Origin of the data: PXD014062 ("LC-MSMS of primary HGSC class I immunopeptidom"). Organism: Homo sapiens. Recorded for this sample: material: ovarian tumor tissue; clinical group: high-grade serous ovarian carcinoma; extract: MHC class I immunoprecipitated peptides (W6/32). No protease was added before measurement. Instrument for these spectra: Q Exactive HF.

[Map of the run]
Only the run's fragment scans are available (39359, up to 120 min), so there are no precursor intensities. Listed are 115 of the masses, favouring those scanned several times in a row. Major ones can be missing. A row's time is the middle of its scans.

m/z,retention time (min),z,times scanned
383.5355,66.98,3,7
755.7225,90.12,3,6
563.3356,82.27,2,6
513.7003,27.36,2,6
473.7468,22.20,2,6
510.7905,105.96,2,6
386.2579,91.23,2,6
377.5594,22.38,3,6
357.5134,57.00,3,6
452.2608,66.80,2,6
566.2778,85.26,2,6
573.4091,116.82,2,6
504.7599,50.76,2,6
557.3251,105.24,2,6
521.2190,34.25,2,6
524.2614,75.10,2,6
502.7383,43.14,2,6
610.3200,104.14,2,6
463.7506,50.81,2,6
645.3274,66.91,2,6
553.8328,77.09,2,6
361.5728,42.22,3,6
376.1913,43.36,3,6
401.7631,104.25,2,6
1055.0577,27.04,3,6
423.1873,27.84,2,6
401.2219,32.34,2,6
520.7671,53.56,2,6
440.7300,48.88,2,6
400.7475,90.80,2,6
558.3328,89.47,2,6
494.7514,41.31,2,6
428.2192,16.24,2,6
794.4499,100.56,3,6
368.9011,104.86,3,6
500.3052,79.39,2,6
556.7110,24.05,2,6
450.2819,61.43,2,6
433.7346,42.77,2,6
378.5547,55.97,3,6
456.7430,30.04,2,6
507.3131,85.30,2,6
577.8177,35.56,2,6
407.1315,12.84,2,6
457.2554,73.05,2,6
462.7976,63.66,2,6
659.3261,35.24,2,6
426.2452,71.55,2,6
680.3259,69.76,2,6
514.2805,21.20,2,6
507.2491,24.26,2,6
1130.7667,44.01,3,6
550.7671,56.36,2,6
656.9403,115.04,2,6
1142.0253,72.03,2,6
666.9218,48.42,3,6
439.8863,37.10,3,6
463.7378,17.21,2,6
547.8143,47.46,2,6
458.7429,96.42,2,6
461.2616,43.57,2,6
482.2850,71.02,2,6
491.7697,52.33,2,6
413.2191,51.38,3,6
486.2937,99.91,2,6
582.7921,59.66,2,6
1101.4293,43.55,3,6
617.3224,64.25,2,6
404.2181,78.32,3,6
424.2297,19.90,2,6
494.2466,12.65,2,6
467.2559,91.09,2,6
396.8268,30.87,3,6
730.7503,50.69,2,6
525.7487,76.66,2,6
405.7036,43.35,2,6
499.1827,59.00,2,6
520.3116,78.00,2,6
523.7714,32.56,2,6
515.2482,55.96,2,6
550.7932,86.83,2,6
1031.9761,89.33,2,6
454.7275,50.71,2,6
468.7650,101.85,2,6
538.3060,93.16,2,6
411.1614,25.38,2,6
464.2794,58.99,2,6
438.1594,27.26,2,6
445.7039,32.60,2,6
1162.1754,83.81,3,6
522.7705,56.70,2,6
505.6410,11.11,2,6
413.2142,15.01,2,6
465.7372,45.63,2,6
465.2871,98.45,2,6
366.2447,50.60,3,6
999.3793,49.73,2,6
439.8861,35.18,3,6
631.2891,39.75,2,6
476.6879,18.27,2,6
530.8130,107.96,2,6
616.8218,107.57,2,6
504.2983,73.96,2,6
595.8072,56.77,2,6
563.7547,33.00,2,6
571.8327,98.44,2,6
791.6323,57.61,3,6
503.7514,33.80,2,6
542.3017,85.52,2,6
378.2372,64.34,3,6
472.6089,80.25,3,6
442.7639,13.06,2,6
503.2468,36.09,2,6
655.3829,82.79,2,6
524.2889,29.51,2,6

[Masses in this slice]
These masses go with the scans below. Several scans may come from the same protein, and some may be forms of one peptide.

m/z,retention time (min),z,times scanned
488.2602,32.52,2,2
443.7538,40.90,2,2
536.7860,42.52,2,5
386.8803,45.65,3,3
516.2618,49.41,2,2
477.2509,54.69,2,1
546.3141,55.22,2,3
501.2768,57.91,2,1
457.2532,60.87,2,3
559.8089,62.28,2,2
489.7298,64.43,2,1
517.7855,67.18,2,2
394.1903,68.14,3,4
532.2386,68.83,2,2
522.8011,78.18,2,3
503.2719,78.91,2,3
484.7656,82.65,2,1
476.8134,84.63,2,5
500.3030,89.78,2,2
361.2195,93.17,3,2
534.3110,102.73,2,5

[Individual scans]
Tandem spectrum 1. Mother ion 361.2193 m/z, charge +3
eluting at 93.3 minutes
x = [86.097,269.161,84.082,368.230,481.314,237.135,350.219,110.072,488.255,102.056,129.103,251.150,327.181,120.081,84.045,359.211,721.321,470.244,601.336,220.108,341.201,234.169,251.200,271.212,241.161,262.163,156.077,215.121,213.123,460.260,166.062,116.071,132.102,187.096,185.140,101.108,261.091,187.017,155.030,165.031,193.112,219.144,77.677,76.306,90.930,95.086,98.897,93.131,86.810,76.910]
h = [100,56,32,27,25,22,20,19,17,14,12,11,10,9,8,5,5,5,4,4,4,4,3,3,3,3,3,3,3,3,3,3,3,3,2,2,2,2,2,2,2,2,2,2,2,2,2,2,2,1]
Fragment annotation:
84.045: imm E-H2O
84.082: imm K-NH3
86.097: imm L/I
101.108: a1
102.056: imm E
110.072: imm H
132.102: y1
237.135: internal VH
241.161: y4++
251.150: y2-H2O
261.091: internal ME
269.161: y2
341.201: b3-H2O
350.219: y3-H2O
359.211: b3
368.230: y3
460.260: a4
470.244: b4-H2O
481.314: y4
488.255: b4
601.336: b5
Best candidate: KVMELLVHL (confidence 0.99)
From: Proteasome adapter and scaffold protein ECM29 (ECPAS, Q5VYK3)

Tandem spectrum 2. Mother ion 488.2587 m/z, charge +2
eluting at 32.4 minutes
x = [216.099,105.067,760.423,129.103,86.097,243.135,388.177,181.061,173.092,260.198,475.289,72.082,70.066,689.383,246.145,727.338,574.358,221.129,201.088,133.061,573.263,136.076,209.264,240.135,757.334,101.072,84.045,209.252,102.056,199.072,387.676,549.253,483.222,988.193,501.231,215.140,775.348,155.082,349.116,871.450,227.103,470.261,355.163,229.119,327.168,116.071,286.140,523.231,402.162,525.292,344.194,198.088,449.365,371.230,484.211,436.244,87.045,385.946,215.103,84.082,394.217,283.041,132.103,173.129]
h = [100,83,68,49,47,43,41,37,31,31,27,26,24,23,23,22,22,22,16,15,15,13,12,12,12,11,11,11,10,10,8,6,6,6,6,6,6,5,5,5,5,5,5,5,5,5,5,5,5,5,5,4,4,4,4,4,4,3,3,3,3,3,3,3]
Fragment annotation:
72.082: imm V
84.045: imm Q-NH3
84.082: imm K-NH3
86.097: imm L/I
101.072: imm Q
132.103: y1
198.088: b2-H2O
199.072: b2-NH3
216.099: b2
260.198: y2
286.140: internal ADV
344.194: internal SQK
371.230: y3-NH3
402.162: b4
475.289: y4
483.222: b5-H2O
501.231: b5
574.358: y5
689.383: y6
760.423: y7
871.450: y8-NH3
Best candidate: SQADVSQKL (confidence 0.99)
From: Leucine zipper putative tumor suppressor 3 (LZTS3, O60299)

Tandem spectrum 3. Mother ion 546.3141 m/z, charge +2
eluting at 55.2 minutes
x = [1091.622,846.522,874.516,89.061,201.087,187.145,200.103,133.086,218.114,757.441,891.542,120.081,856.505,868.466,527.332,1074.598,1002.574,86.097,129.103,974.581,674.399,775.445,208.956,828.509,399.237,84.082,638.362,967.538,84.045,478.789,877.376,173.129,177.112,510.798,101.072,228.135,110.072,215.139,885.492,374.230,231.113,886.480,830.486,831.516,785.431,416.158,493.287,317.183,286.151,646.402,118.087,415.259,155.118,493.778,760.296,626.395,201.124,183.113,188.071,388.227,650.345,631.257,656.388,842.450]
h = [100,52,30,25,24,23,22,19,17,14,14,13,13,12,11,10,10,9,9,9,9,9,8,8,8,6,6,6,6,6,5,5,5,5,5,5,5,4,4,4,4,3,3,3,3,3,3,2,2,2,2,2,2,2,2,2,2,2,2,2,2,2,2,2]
Fragment annotation:
84.045: imm E-H2O
84.082: imm K-NH3
86.097: imm L/I
101.072: imm Q
120.081: imm F
200.103: y2-H2O
201.087: y2-NH3
218.114: y2
286.151: b2
317.183: y3
388.227: b6++
399.237: b3
527.332: b4
646.402: a5
656.388: b5-H2O
674.399: b5
757.441: b6-H2O
775.445: b6
846.522: a7
856.505: b7-H2O
874.516: b7
974.581: a8
1002.574: b8
1091.622: parent
Best candidate: REIKFTVQA (confidence 0.99)
From: Lathosterol oxidase (SC5D, O75845)

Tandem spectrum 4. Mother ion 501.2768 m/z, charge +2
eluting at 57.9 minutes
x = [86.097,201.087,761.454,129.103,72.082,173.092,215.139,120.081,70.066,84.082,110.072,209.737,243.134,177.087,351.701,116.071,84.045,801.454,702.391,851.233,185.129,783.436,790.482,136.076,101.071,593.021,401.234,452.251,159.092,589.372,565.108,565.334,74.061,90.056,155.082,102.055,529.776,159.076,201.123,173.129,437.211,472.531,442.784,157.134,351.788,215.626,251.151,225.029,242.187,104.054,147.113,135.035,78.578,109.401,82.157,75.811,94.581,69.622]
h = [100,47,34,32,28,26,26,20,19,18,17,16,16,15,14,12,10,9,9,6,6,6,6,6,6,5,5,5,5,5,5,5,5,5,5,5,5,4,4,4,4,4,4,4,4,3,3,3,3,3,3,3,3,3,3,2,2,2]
Fragment annotation:
72.082: imm V
84.045: imm E-H2O
84.082: imm K-NH3
86.097: imm L/I
90.056: y1
102.055: imm E
110.072: imm H
120.081: imm F
159.076: y2-H2O
173.092: a2
177.087: y2
201.087: b2
242.187: internal LK
251.151: internal HL
351.701: y6++
401.234: y7++
437.211: b4
452.251: y4
565.334: y5
702.391: y6
801.454: y7
Best candidate: AEVHLKFSA (confidence 0.99)
From: Growth arrest-specific protein 7 (GAS7, O60861)

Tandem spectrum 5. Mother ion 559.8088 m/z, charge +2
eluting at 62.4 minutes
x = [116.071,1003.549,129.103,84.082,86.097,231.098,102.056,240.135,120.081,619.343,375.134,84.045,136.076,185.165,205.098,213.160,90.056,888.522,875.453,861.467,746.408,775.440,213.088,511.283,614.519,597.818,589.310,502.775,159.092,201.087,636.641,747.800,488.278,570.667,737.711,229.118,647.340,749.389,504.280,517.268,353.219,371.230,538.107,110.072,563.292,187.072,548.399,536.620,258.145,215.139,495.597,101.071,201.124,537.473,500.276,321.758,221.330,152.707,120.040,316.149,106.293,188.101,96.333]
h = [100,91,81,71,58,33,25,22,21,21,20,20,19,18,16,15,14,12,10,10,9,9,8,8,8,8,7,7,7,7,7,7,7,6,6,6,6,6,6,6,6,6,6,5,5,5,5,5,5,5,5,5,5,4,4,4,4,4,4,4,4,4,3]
Fragment annotation:
84.045: imm E-H2O
84.082: imm K-NH3
86.097: imm L/I
102.056: imm E
116.071: y1
120.081: imm F
201.124: internal LD-CO
213.088: y2-H2O
229.118: internal LD
231.098: y2
240.135: b2-H2O
258.145: b2
353.219: b3-H2O
371.230: b3
500.276: b4
504.280: internal KFLD
619.343: y5
775.440: b6
861.467: y7
888.522: b7
1003.549: b8
Best candidate: KEIEKFLDP (confidence 0.99)
From: GPN-loop GTPase 3 (GPN3, Q9UHW5)

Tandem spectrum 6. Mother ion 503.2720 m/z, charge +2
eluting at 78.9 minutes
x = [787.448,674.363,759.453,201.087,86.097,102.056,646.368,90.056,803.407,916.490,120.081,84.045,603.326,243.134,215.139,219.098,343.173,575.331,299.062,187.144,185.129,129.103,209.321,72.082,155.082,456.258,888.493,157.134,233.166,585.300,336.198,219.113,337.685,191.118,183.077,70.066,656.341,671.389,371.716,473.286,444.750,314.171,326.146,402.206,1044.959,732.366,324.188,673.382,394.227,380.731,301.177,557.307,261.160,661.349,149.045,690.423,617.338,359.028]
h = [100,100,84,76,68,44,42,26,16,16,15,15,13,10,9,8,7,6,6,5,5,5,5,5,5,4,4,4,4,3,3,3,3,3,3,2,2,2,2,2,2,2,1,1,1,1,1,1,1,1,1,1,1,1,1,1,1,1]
Fragment annotation:
84.045: imm E-H2O
86.097: imm L/I
90.056: y1
102.056: imm E
120.081: imm F
157.134: internal AL-CO
185.129: internal AL
191.118: internal FA-CO
201.087: y2-H2O
215.139: internal LE-CO
219.098: y2
219.113: internal FA
233.166: internal IF-CO
243.134: internal LE
261.160: internal IF
314.171: y3-H2O
326.146: b3-NH3
337.685: b6++
343.173: b3
394.227: b7++
456.258: b4
575.331: a5
603.326: b5
646.368: a6
674.363: b6
759.453: a7
787.448: b7
888.493: a8
916.490: b8
Best candidate: GERIFALEA (confidence 0.99)
From: Integrin alpha-1 (ITGA1, P56199)

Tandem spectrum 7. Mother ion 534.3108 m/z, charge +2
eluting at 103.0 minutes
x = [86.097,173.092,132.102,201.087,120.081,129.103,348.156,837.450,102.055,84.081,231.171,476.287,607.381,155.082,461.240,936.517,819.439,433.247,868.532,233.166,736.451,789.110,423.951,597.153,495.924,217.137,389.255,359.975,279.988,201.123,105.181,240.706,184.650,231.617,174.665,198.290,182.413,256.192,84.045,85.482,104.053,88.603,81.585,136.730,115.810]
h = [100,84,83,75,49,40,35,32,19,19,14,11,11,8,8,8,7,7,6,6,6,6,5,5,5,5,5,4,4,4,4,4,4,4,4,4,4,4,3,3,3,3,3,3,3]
Fragment annotation:
84.045: imm E-H2O
84.081: imm K-NH3
86.097: imm L/I
102.055: imm E
120.081: imm F
132.102: y1
173.092: a2
201.087: b2
201.123: internal TV
231.171: y2
348.156: b3
389.255: internal FIK
433.247: a4
461.240: b4
476.287: internal KFTV
607.381: y5
819.439: b7-H2O
837.450: b7
936.517: b8
Best candidate: AEFIKFTVI (confidence 0.99)
From: General transcription factor II-I (GTF2I, P78347) (or a close relative)

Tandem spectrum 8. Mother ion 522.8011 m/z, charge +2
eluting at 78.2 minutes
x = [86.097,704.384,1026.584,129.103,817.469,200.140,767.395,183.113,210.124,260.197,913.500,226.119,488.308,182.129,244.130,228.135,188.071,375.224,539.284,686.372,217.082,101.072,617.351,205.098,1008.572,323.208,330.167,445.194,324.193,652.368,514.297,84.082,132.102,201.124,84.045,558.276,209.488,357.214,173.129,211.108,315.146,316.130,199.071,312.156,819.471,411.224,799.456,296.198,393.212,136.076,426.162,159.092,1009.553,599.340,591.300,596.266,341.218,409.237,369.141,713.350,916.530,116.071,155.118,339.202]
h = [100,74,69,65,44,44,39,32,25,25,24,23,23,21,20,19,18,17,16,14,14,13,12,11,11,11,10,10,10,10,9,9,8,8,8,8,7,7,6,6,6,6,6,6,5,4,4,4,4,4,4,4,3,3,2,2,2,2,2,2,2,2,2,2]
Fragment annotation:
84.045: imm E-H2O
84.082: imm K-NH3
86.097: imm L/I
101.072: a1
132.102: y1
173.129: internal IS-CO
183.113: internal IS-H2O
199.071: internal SE-H2O
200.140: a2
201.124: internal IS
210.124: b2-H2O
211.108: b2-NH3
217.082: internal SE
228.135: b2
244.130: internal DK
260.197: y2
312.156: internal ISE-H2O
323.208: b3-H2O
324.193: b3-NH3
330.167: internal ISE
341.218: b3
357.214: y3-H2O
375.224: y3
409.237: y7++
411.224: b4-NH3
445.194: internal SELD
488.308: y4
539.284: b5-H2O
599.340: y5-H2O
617.351: y5
652.368: b6-H2O
686.372: y6-H2O
704.384: y6
767.395: b7-H2O
799.456: y7-H2O
817.469: y7
913.500: b8
916.530: y8
Best candidate: QVISELDKL (confidence 0.99)
From: Disks large homolog 5 (DLG5, Q8TDM6)

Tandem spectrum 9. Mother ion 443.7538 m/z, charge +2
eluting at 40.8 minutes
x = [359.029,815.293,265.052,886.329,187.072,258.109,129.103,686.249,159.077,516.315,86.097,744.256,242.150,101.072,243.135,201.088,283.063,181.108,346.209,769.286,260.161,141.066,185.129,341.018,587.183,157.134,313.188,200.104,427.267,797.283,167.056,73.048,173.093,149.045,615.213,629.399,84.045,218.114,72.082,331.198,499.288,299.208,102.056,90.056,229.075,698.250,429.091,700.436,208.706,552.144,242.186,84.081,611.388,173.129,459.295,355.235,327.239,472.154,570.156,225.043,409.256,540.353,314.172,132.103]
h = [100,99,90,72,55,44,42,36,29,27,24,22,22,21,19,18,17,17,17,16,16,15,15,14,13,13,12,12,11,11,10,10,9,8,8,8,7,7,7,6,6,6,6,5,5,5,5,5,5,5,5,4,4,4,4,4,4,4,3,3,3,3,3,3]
Fragment annotation:
84.045: imm E-H2O
84.081: imm K-NH3
86.097: imm L/I
90.056: y1
101.072: imm Q
102.056: imm E
159.077: a2
187.072: b2
200.104: y2-H2O
201.088: y2-NH3
218.114: y2
242.150: internal ALG
258.109: b3
299.208: internal GLK
314.172: internal EAL
346.209: y3
355.235: internal ALGL
427.267: internal GLKQ
459.295: y4
499.288: y5-NH3
516.315: y5
629.399: y6
700.436: y7
Best candidate: GEALGLKQA (confidence 0.99)
From: General transcription factor II-I (GTF2I, P78347)

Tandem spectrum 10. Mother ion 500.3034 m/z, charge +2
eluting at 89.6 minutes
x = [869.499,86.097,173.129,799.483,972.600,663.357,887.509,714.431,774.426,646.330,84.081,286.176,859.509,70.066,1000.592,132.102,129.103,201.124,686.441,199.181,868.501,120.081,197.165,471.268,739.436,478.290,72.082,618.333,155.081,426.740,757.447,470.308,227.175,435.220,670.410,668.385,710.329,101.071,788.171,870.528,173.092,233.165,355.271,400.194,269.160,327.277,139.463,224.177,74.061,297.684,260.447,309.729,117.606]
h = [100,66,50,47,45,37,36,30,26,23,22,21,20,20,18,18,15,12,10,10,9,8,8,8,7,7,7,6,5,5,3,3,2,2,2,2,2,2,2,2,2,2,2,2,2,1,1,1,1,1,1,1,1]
Fragment annotation:
70.066: imm P
72.082: imm V
74.061: a1
86.097: imm L/I
120.081: imm F
132.102: y1
173.129: a2
201.124: b2
286.176: y3
470.308: b4
714.431: b6
799.483: y7
868.501: b8
Best candidate: TVIRPFPGL (confidence 0.90)
From: General transcription factor II-I (GTF2I, P78347)

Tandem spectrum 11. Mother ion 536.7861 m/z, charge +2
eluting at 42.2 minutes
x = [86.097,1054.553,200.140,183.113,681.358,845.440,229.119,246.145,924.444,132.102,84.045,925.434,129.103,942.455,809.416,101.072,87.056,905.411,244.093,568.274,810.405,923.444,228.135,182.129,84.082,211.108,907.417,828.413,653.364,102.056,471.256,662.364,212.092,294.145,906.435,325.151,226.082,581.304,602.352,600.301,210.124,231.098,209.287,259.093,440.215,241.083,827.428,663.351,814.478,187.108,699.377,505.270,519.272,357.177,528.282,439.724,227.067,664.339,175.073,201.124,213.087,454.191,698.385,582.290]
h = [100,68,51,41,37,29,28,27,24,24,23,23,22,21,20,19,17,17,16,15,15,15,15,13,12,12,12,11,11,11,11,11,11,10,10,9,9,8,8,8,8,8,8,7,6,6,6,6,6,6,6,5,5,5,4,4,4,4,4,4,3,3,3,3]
Fragment annotation:
84.045: imm E-H2O
84.082: imm K-NH3
86.097: imm L/I
87.056: imm N
101.072: a1
102.056: imm E
132.102: y1
200.140: a2
210.124: b2-H2O
211.108: b2-NH3
226.082: internal NE-H2O
228.135: b2
229.119: y2-NH3
244.093: internal NE
246.145: y2
325.151: b3-NH3
357.177: y3-H2O
454.191: b4-NH3
471.256: internal VNEK
581.304: b5-H2O
582.290: b5-NH3
602.352: y5
681.358: b6-NH3
698.385: b6
809.416: b7-H2O
810.405: b7-NH3
827.428: b7
828.413: y7-NH3
845.440: y7
924.444: b8-NH3
Best candidate: QVNEKVENL (confidence 0.99)
From: Disks large homolog 5 (DLG5, Q8TDM6)

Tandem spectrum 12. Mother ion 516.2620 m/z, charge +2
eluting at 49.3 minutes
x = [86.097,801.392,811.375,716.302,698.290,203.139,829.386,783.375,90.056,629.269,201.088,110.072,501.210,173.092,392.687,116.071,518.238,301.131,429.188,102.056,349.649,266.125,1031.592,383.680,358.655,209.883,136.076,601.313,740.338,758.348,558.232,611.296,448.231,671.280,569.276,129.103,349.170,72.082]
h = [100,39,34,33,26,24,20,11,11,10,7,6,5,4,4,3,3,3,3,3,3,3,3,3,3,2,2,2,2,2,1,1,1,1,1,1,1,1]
Fragment annotation:
86.097: imm L/I
90.056: y1
102.056: imm E
110.072: imm H
136.076: imm Y
173.092: a2
201.088: b2
203.139: y2
266.125: internal HQ
301.131: internal YH
349.649: b6-H2O++
358.655: b6++
429.188: internal YHQ
501.210: b4
558.232: internal EYHQ
629.269: b5
698.290: b6-H2O
716.302: b6
801.392: a7
811.375: b7-H2O
829.386: b7
Best candidate: AEYHQSILA (confidence 0.99)
From: Programmed cell death 6-interacting protein (PDCD6IP, Q8WUM4)

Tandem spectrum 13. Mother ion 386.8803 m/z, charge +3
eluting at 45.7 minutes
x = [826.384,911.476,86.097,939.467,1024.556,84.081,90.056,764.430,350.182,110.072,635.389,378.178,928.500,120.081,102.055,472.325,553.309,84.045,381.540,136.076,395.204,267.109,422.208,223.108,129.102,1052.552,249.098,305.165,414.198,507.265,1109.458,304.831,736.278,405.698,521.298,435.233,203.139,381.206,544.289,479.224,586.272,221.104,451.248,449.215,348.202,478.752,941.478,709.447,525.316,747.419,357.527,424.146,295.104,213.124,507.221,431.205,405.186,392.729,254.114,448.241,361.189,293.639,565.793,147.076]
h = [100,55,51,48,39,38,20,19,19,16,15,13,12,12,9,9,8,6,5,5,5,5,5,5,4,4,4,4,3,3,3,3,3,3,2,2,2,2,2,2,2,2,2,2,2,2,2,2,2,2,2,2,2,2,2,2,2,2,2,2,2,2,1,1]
Fragment annotation:
84.045: imm E-H2O
84.081: imm K-NH3
86.097: imm L/I
90.056: y1
102.055: imm E
110.072: imm H
136.076: imm Y
203.139: y2
249.098: internal EH-H2O
254.114: b4-NH3++
267.109: internal EH
378.178: b3-NH3
381.206: parent-NH3+++
395.204: b3
422.208: b6++
431.205: internal EYR-H2O
449.215: internal EYR
451.248: y7++
472.325: y4
478.752: b7++
507.221: b4-NH3
586.272: internal HEYR
635.389: y5
764.430: y6
826.384: b6-NH3
939.467: b7-NH3
1052.552: b8-NH3
Best candidate: KEHEYRLLA (confidence 0.99)
From: Zinc finger protein RFP (TRIM27, P14373)

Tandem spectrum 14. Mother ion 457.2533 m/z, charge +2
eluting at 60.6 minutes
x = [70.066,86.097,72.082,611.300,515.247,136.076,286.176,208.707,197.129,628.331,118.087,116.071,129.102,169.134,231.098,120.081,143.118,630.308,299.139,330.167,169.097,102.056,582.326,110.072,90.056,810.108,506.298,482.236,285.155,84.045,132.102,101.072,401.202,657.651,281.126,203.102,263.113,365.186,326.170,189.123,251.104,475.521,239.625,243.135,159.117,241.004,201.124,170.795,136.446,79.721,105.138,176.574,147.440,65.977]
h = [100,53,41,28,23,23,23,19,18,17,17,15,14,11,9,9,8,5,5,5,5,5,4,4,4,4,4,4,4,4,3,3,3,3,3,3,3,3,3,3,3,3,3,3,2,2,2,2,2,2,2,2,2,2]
Fragment annotation:
70.066: imm P
72.082: imm V
84.045: imm E-H2O
86.097: imm L/I
90.056: y1
102.056: imm E
169.134: internal PV-CO
189.123: y2
197.129: internal PV
203.102: a2
231.098: b2
285.155: internal VAN
286.176: y3
330.167: b3
401.202: b4
515.247: b5
611.300: b6-NH3
628.331: b6
Best candidate: TEVANIPVA (confidence 0.99)
From: Intermembrane lipid transfer protein VPS13C (VPS13C, Q709C8)

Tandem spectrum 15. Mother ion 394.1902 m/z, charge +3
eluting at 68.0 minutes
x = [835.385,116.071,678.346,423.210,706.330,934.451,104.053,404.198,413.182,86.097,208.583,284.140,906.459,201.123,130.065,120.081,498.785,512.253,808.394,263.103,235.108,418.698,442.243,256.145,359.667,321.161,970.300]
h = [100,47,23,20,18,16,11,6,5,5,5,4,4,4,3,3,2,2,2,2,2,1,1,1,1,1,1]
Fragment annotation:
104.053: imm M
116.071: y1
256.145: internal PW-CO
284.140: internal PW
413.182: internal PWE
423.210: b3
512.253: internal PWEV
835.385: b6
906.459: a7
934.451: b7
Best candidate: REHPWEVMP (confidence 0.99)
From: Small ribosomal subunit protein uS2B (RPSA2, A0A8I5KQE6) (or a close relative)

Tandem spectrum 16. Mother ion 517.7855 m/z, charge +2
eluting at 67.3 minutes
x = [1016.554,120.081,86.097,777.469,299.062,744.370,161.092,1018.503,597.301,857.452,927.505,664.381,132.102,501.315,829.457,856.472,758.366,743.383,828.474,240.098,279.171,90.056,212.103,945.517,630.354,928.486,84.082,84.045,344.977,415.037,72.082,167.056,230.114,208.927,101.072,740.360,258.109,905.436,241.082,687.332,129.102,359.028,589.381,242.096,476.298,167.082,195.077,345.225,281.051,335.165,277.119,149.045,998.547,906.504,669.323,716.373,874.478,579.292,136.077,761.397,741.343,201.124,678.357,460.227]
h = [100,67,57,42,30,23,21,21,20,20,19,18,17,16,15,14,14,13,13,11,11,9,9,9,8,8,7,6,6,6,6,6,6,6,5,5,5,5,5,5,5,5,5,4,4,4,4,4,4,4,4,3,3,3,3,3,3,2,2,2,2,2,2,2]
Fragment annotation:
84.045: imm E-H2O
86.097: imm L/I
90.056: y1
101.072: a1
120.081: imm F
161.092: y2
201.124: internal LS
230.114: a2
240.098: b2-H2O
241.082: b2-NH3
258.109: b2
597.301: b5-NH3
664.381: y6
743.383: b6-H2O
744.370: b6-NH3
761.397: b6
777.469: y7
856.472: b7-H2O
857.452: b7-NH3
874.478: b7
906.504: y8
927.505: b8-H2O
928.486: b8-NH3
945.517: b8
Best candidate: QELSRFIAA (confidence 0.99)
From: 26S proteasome non-ATPase regulatory subunit 6 (PSMD6, Q15008)

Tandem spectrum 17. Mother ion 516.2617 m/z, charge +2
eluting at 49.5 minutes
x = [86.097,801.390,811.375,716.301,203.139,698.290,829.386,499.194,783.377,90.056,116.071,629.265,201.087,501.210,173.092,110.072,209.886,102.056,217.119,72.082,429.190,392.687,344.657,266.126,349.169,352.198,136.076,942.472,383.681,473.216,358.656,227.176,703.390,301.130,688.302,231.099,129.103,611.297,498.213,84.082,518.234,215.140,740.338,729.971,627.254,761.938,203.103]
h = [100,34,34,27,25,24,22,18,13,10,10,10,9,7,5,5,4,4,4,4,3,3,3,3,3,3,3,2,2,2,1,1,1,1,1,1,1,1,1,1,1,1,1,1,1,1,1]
Same precursor as scan 12 and at about the same time. Shared peaks include that scan's b2, b4, b5, b6, b6++, b7, y1 and y2.
Fragment annotation:
86.097: imm L/I
90.056: y1
102.056: imm E
110.072: imm H
136.076: imm Y
173.092: a2
201.087: b2
203.139: y2
227.176: internal IL
266.126: internal HQ
301.130: internal YH
358.656: b6++
429.190: internal YHQ
473.216: a4
501.210: b4
629.265: b5
688.302: a6
698.290: b6-H2O
716.301: b6
801.390: a7
811.375: b7-H2O
829.386: b7
942.472: b8
Best candidate: AEYHQSILA (confidence 0.99)
From: Programmed cell death 6-interacting protein (PDCD6IP, Q8WUM4)

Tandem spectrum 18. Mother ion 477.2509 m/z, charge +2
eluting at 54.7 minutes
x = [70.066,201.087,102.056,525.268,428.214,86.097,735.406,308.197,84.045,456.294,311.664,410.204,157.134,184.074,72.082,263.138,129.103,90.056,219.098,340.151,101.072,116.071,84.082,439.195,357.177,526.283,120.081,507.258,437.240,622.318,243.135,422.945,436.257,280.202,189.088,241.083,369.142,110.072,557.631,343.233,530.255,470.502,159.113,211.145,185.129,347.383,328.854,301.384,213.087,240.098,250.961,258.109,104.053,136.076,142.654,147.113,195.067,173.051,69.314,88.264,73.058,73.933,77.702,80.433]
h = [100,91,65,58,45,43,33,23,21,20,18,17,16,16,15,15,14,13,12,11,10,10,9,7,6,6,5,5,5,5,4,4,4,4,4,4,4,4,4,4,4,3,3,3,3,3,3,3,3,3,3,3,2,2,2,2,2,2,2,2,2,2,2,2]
Fragment annotation:
70.066: imm P
72.082: imm V
84.045: imm E-H2O
86.097: imm L/I
90.056: y1
101.072: a1
102.056: imm E
201.087: y2-H2O
211.145: internal PL
219.098: y2
240.098: b2-H2O
241.083: b2-NH3
243.135: internal LE
258.109: b2
308.197: internal PPL
340.151: b3-NH3
357.177: b3
410.204: b4-H2O
428.214: b4
437.240: internal PPLE
507.258: b5-H2O
525.268: b5
526.283: y5
622.318: b6
735.406: b7
Best candidate: QEVAPPLEA (confidence 0.99)
From: RAS guanyl-releasing protein 1 (RASGRP1, O95267)

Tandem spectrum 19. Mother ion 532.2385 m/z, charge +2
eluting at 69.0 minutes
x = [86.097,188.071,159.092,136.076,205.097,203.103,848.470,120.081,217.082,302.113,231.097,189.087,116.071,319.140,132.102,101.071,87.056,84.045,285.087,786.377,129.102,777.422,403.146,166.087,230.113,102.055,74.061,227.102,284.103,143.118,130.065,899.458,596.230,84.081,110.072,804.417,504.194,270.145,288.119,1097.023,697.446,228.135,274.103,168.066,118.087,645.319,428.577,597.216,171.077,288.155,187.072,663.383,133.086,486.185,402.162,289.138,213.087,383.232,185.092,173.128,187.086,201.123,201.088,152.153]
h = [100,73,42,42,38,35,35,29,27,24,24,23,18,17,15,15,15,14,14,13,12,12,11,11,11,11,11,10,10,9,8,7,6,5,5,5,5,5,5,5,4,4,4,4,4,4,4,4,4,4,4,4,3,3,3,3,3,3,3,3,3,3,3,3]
Fragment annotation:
74.061: a1
84.045: imm E-H2O
86.097: imm L/I
87.056: imm N
101.071: imm Q
102.055: imm E
159.092: imm W
187.086: y1-H2O
203.103: a2
205.097: y1
213.087: b2-H2O
231.097: b2
274.103: internal GDT
288.119: b3
302.113: y2-NH3
319.140: y2
402.162: internal GDTQ
403.146: b4
486.185: b5-H2O
504.194: b5
Best candidate: TEGDTQLNW (confidence 0.99)
From: Twisted gastrulation protein homolog 1 (TWSG1, Q9GZX9)

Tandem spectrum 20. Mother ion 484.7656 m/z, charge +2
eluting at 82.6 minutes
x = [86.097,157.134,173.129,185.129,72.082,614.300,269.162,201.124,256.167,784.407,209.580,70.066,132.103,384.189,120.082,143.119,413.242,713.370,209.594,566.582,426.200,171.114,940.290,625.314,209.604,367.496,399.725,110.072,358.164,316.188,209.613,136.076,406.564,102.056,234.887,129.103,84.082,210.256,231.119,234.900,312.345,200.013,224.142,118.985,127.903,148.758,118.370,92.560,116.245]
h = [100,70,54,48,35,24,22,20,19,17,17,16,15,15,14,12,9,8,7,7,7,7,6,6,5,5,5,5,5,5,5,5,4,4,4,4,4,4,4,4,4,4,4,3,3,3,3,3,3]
Fragment annotation:
72.082: imm V
86.097: imm L/I
110.072: imm H
132.103: y1
143.119: internal AV-CO
157.134: a2
171.114: internal AV
185.129: b2
231.119: internal VM
256.167: b3
269.162: y2
384.189: y3
614.300: y5
713.370: y6
784.407: y7
Best candidate: ALAVMVDHL (confidence 0.99)
From: Cytoskeleton-associated protein 5 (CKAP5, Q14008)

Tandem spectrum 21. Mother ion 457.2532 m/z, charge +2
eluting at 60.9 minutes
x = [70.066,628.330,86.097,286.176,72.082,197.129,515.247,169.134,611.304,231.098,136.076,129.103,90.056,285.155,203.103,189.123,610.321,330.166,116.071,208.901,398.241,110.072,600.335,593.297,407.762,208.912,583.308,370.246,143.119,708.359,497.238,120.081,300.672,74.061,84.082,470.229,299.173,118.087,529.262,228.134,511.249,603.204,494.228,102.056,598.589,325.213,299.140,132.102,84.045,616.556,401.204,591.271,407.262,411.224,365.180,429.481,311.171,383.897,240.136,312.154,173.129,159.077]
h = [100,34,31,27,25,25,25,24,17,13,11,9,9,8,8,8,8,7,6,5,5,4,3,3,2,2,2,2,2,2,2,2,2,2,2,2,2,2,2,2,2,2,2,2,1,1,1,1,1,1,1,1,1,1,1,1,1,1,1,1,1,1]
Same precursor as scan 14 and at about the same time. Shared peaks include scan 14's b2, b3, b4, b5, b6, y1, y2 and y3.
Fragment annotation:
70.066: imm P
72.082: imm V
74.061: a1
84.045: imm E-H2O
86.097: imm L/I
90.056: y1
102.056: imm E
169.134: internal PV-CO
189.123: y2
197.129: internal PV
203.103: a2
228.134: internal NI
231.098: b2
285.155: internal VAN
286.176: y3
299.173: internal ANI
312.154: b3-H2O
330.166: b3
398.241: internal VANI
401.204: b4
497.238: b5-H2O
515.247: b5
600.335: a6
610.321: b6-H2O
611.304: b6-NH3
628.330: b6
708.359: b7-NH3
Best candidate: TEVANIPVA (confidence 0.99)
From: Intermembrane lipid transfer protein VPS13C (VPS13C, Q709C8)

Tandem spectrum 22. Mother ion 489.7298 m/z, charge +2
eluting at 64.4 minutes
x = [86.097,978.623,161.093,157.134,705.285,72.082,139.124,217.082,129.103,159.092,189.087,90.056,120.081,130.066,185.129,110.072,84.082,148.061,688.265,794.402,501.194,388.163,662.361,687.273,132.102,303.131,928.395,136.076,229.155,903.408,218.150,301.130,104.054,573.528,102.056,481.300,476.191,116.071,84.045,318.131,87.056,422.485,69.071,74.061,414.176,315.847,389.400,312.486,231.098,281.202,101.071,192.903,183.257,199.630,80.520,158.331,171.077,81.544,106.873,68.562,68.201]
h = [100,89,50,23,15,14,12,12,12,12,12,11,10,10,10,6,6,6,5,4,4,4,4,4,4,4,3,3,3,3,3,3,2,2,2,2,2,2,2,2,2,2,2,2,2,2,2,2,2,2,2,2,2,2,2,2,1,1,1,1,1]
Fragment annotation:
74.061: imm T
84.045: imm E-H2O
86.097: imm L/I
87.056: imm N
90.056: y1
102.056: imm E
157.134: internal IA-CO
159.092: imm W
161.093: y2
185.129: internal IA
189.087: a2
217.082: b2
231.098: internal ET
301.130: internal NW
303.131: internal TSN
318.131: b3
388.163: internal SNW
501.194: b5-H2O
687.273: b6-H2O
688.265: b6-NH3
705.285: b6
Best candidate: SETSNWIAA (confidence 0.90)
From: E3 ubiquitin-protein ligase ARIH1 (ARIH1, Q9Y4X5)

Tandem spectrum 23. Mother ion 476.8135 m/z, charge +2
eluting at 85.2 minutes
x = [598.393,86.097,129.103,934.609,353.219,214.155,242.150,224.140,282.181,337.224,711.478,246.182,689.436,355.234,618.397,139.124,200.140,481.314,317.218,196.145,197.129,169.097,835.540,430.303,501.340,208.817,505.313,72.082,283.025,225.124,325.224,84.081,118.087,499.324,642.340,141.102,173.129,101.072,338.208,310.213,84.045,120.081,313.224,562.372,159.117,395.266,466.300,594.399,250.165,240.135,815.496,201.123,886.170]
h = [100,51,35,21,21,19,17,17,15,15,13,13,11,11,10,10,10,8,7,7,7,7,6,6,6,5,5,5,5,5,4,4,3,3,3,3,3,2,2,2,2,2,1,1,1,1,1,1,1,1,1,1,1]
Fragment annotation:
72.082: imm V
84.045: imm Q-NH3
84.081: imm K-NH3
86.097: imm L/I
101.072: a1
118.087: y1
141.102: internal PA-CO
169.097: internal PA
200.140: internal AK
214.155: a2
224.140: b2-H2O
225.124: b2-NH3
242.150: b2
246.182: y2
282.181: internal IPA
313.224: internal LAK
317.218: y3
337.224: b3-H2O
338.208: b3-NH3
353.219: internal PALA
355.234: b3
395.266: internal LIPA
430.303: y4
481.314: internal PALAK
501.340: y5
505.313: b5-H2O
598.393: y6
618.397: b6-H2O
689.436: b7-H2O
711.478: y7
835.540: b8
Best candidate: QLIPALAKV (confidence 0.99)
From: Protein phosphatase EYA2 (EYA2, O00167) (or a close relative)

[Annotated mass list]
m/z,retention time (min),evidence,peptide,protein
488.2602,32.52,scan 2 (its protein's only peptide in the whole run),SQADVSQKL,LZTS3 (rests on one peptide)
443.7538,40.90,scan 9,GEALGLKQA,GTF2I
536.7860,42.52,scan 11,QVNEKVENL,DLG5
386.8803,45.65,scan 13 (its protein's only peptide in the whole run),KEHEYRLLA,TRIM27 (rests on one peptide)
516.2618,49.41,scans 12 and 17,AEYHQSILA,PDCD6IP
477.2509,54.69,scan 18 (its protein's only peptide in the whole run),QEVAPPLEA,RASGRP1 (rests on one peptide)
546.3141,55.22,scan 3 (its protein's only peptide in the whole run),REIKFTVQA,SC5D (rests on one peptide)
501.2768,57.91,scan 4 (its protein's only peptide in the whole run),AEVHLKFSA,GAS7 (rests on one peptide)
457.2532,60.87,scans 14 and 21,TEVANIPVA,VPS13C
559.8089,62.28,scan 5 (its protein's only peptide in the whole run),KEIEKFLDP,GPN3 (rests on one peptide)
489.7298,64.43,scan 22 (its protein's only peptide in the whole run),SETSNWIAA,ARIH1 (rests on one peptide)
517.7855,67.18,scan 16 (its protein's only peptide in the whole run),QELSRFIAA,PSMD6 (rests on one peptide)
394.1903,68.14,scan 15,REHPWEVMP,RPSA2 (or a close relative)
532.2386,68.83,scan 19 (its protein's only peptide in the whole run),TEGDTQLNW,TWSG1 (rests on one peptide)
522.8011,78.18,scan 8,QVISELDKL,DLG5
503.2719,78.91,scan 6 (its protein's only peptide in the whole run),GERIFALEA,ITGA1 (rests on one peptide)
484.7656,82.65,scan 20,ALAVMVDHL,CKAP5
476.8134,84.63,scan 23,QLIPALAKV,EYA2 (or a close relative)
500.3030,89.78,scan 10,TVIRPFPGL,GTF2I
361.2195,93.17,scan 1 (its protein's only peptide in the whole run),KVMELLVHL,ECPAS (rests on one peptide)
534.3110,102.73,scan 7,AEFIKFTVI,GTF2I (or a close relative)

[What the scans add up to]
- Scans 7, 9 and 10: 3 peptides of General transcription factor II-I (GTF2I, P78347). These scans cover residues 746-754 and 933-947 of its 998 residues. 1 of the peptides could also come from a close relative.
- Scans 8 and 11: 2 peptides of Disks large homolog 5 (DLG5, Q8TDM6). These scans cover residues 141-149 and 441-449 of its 1919 residues.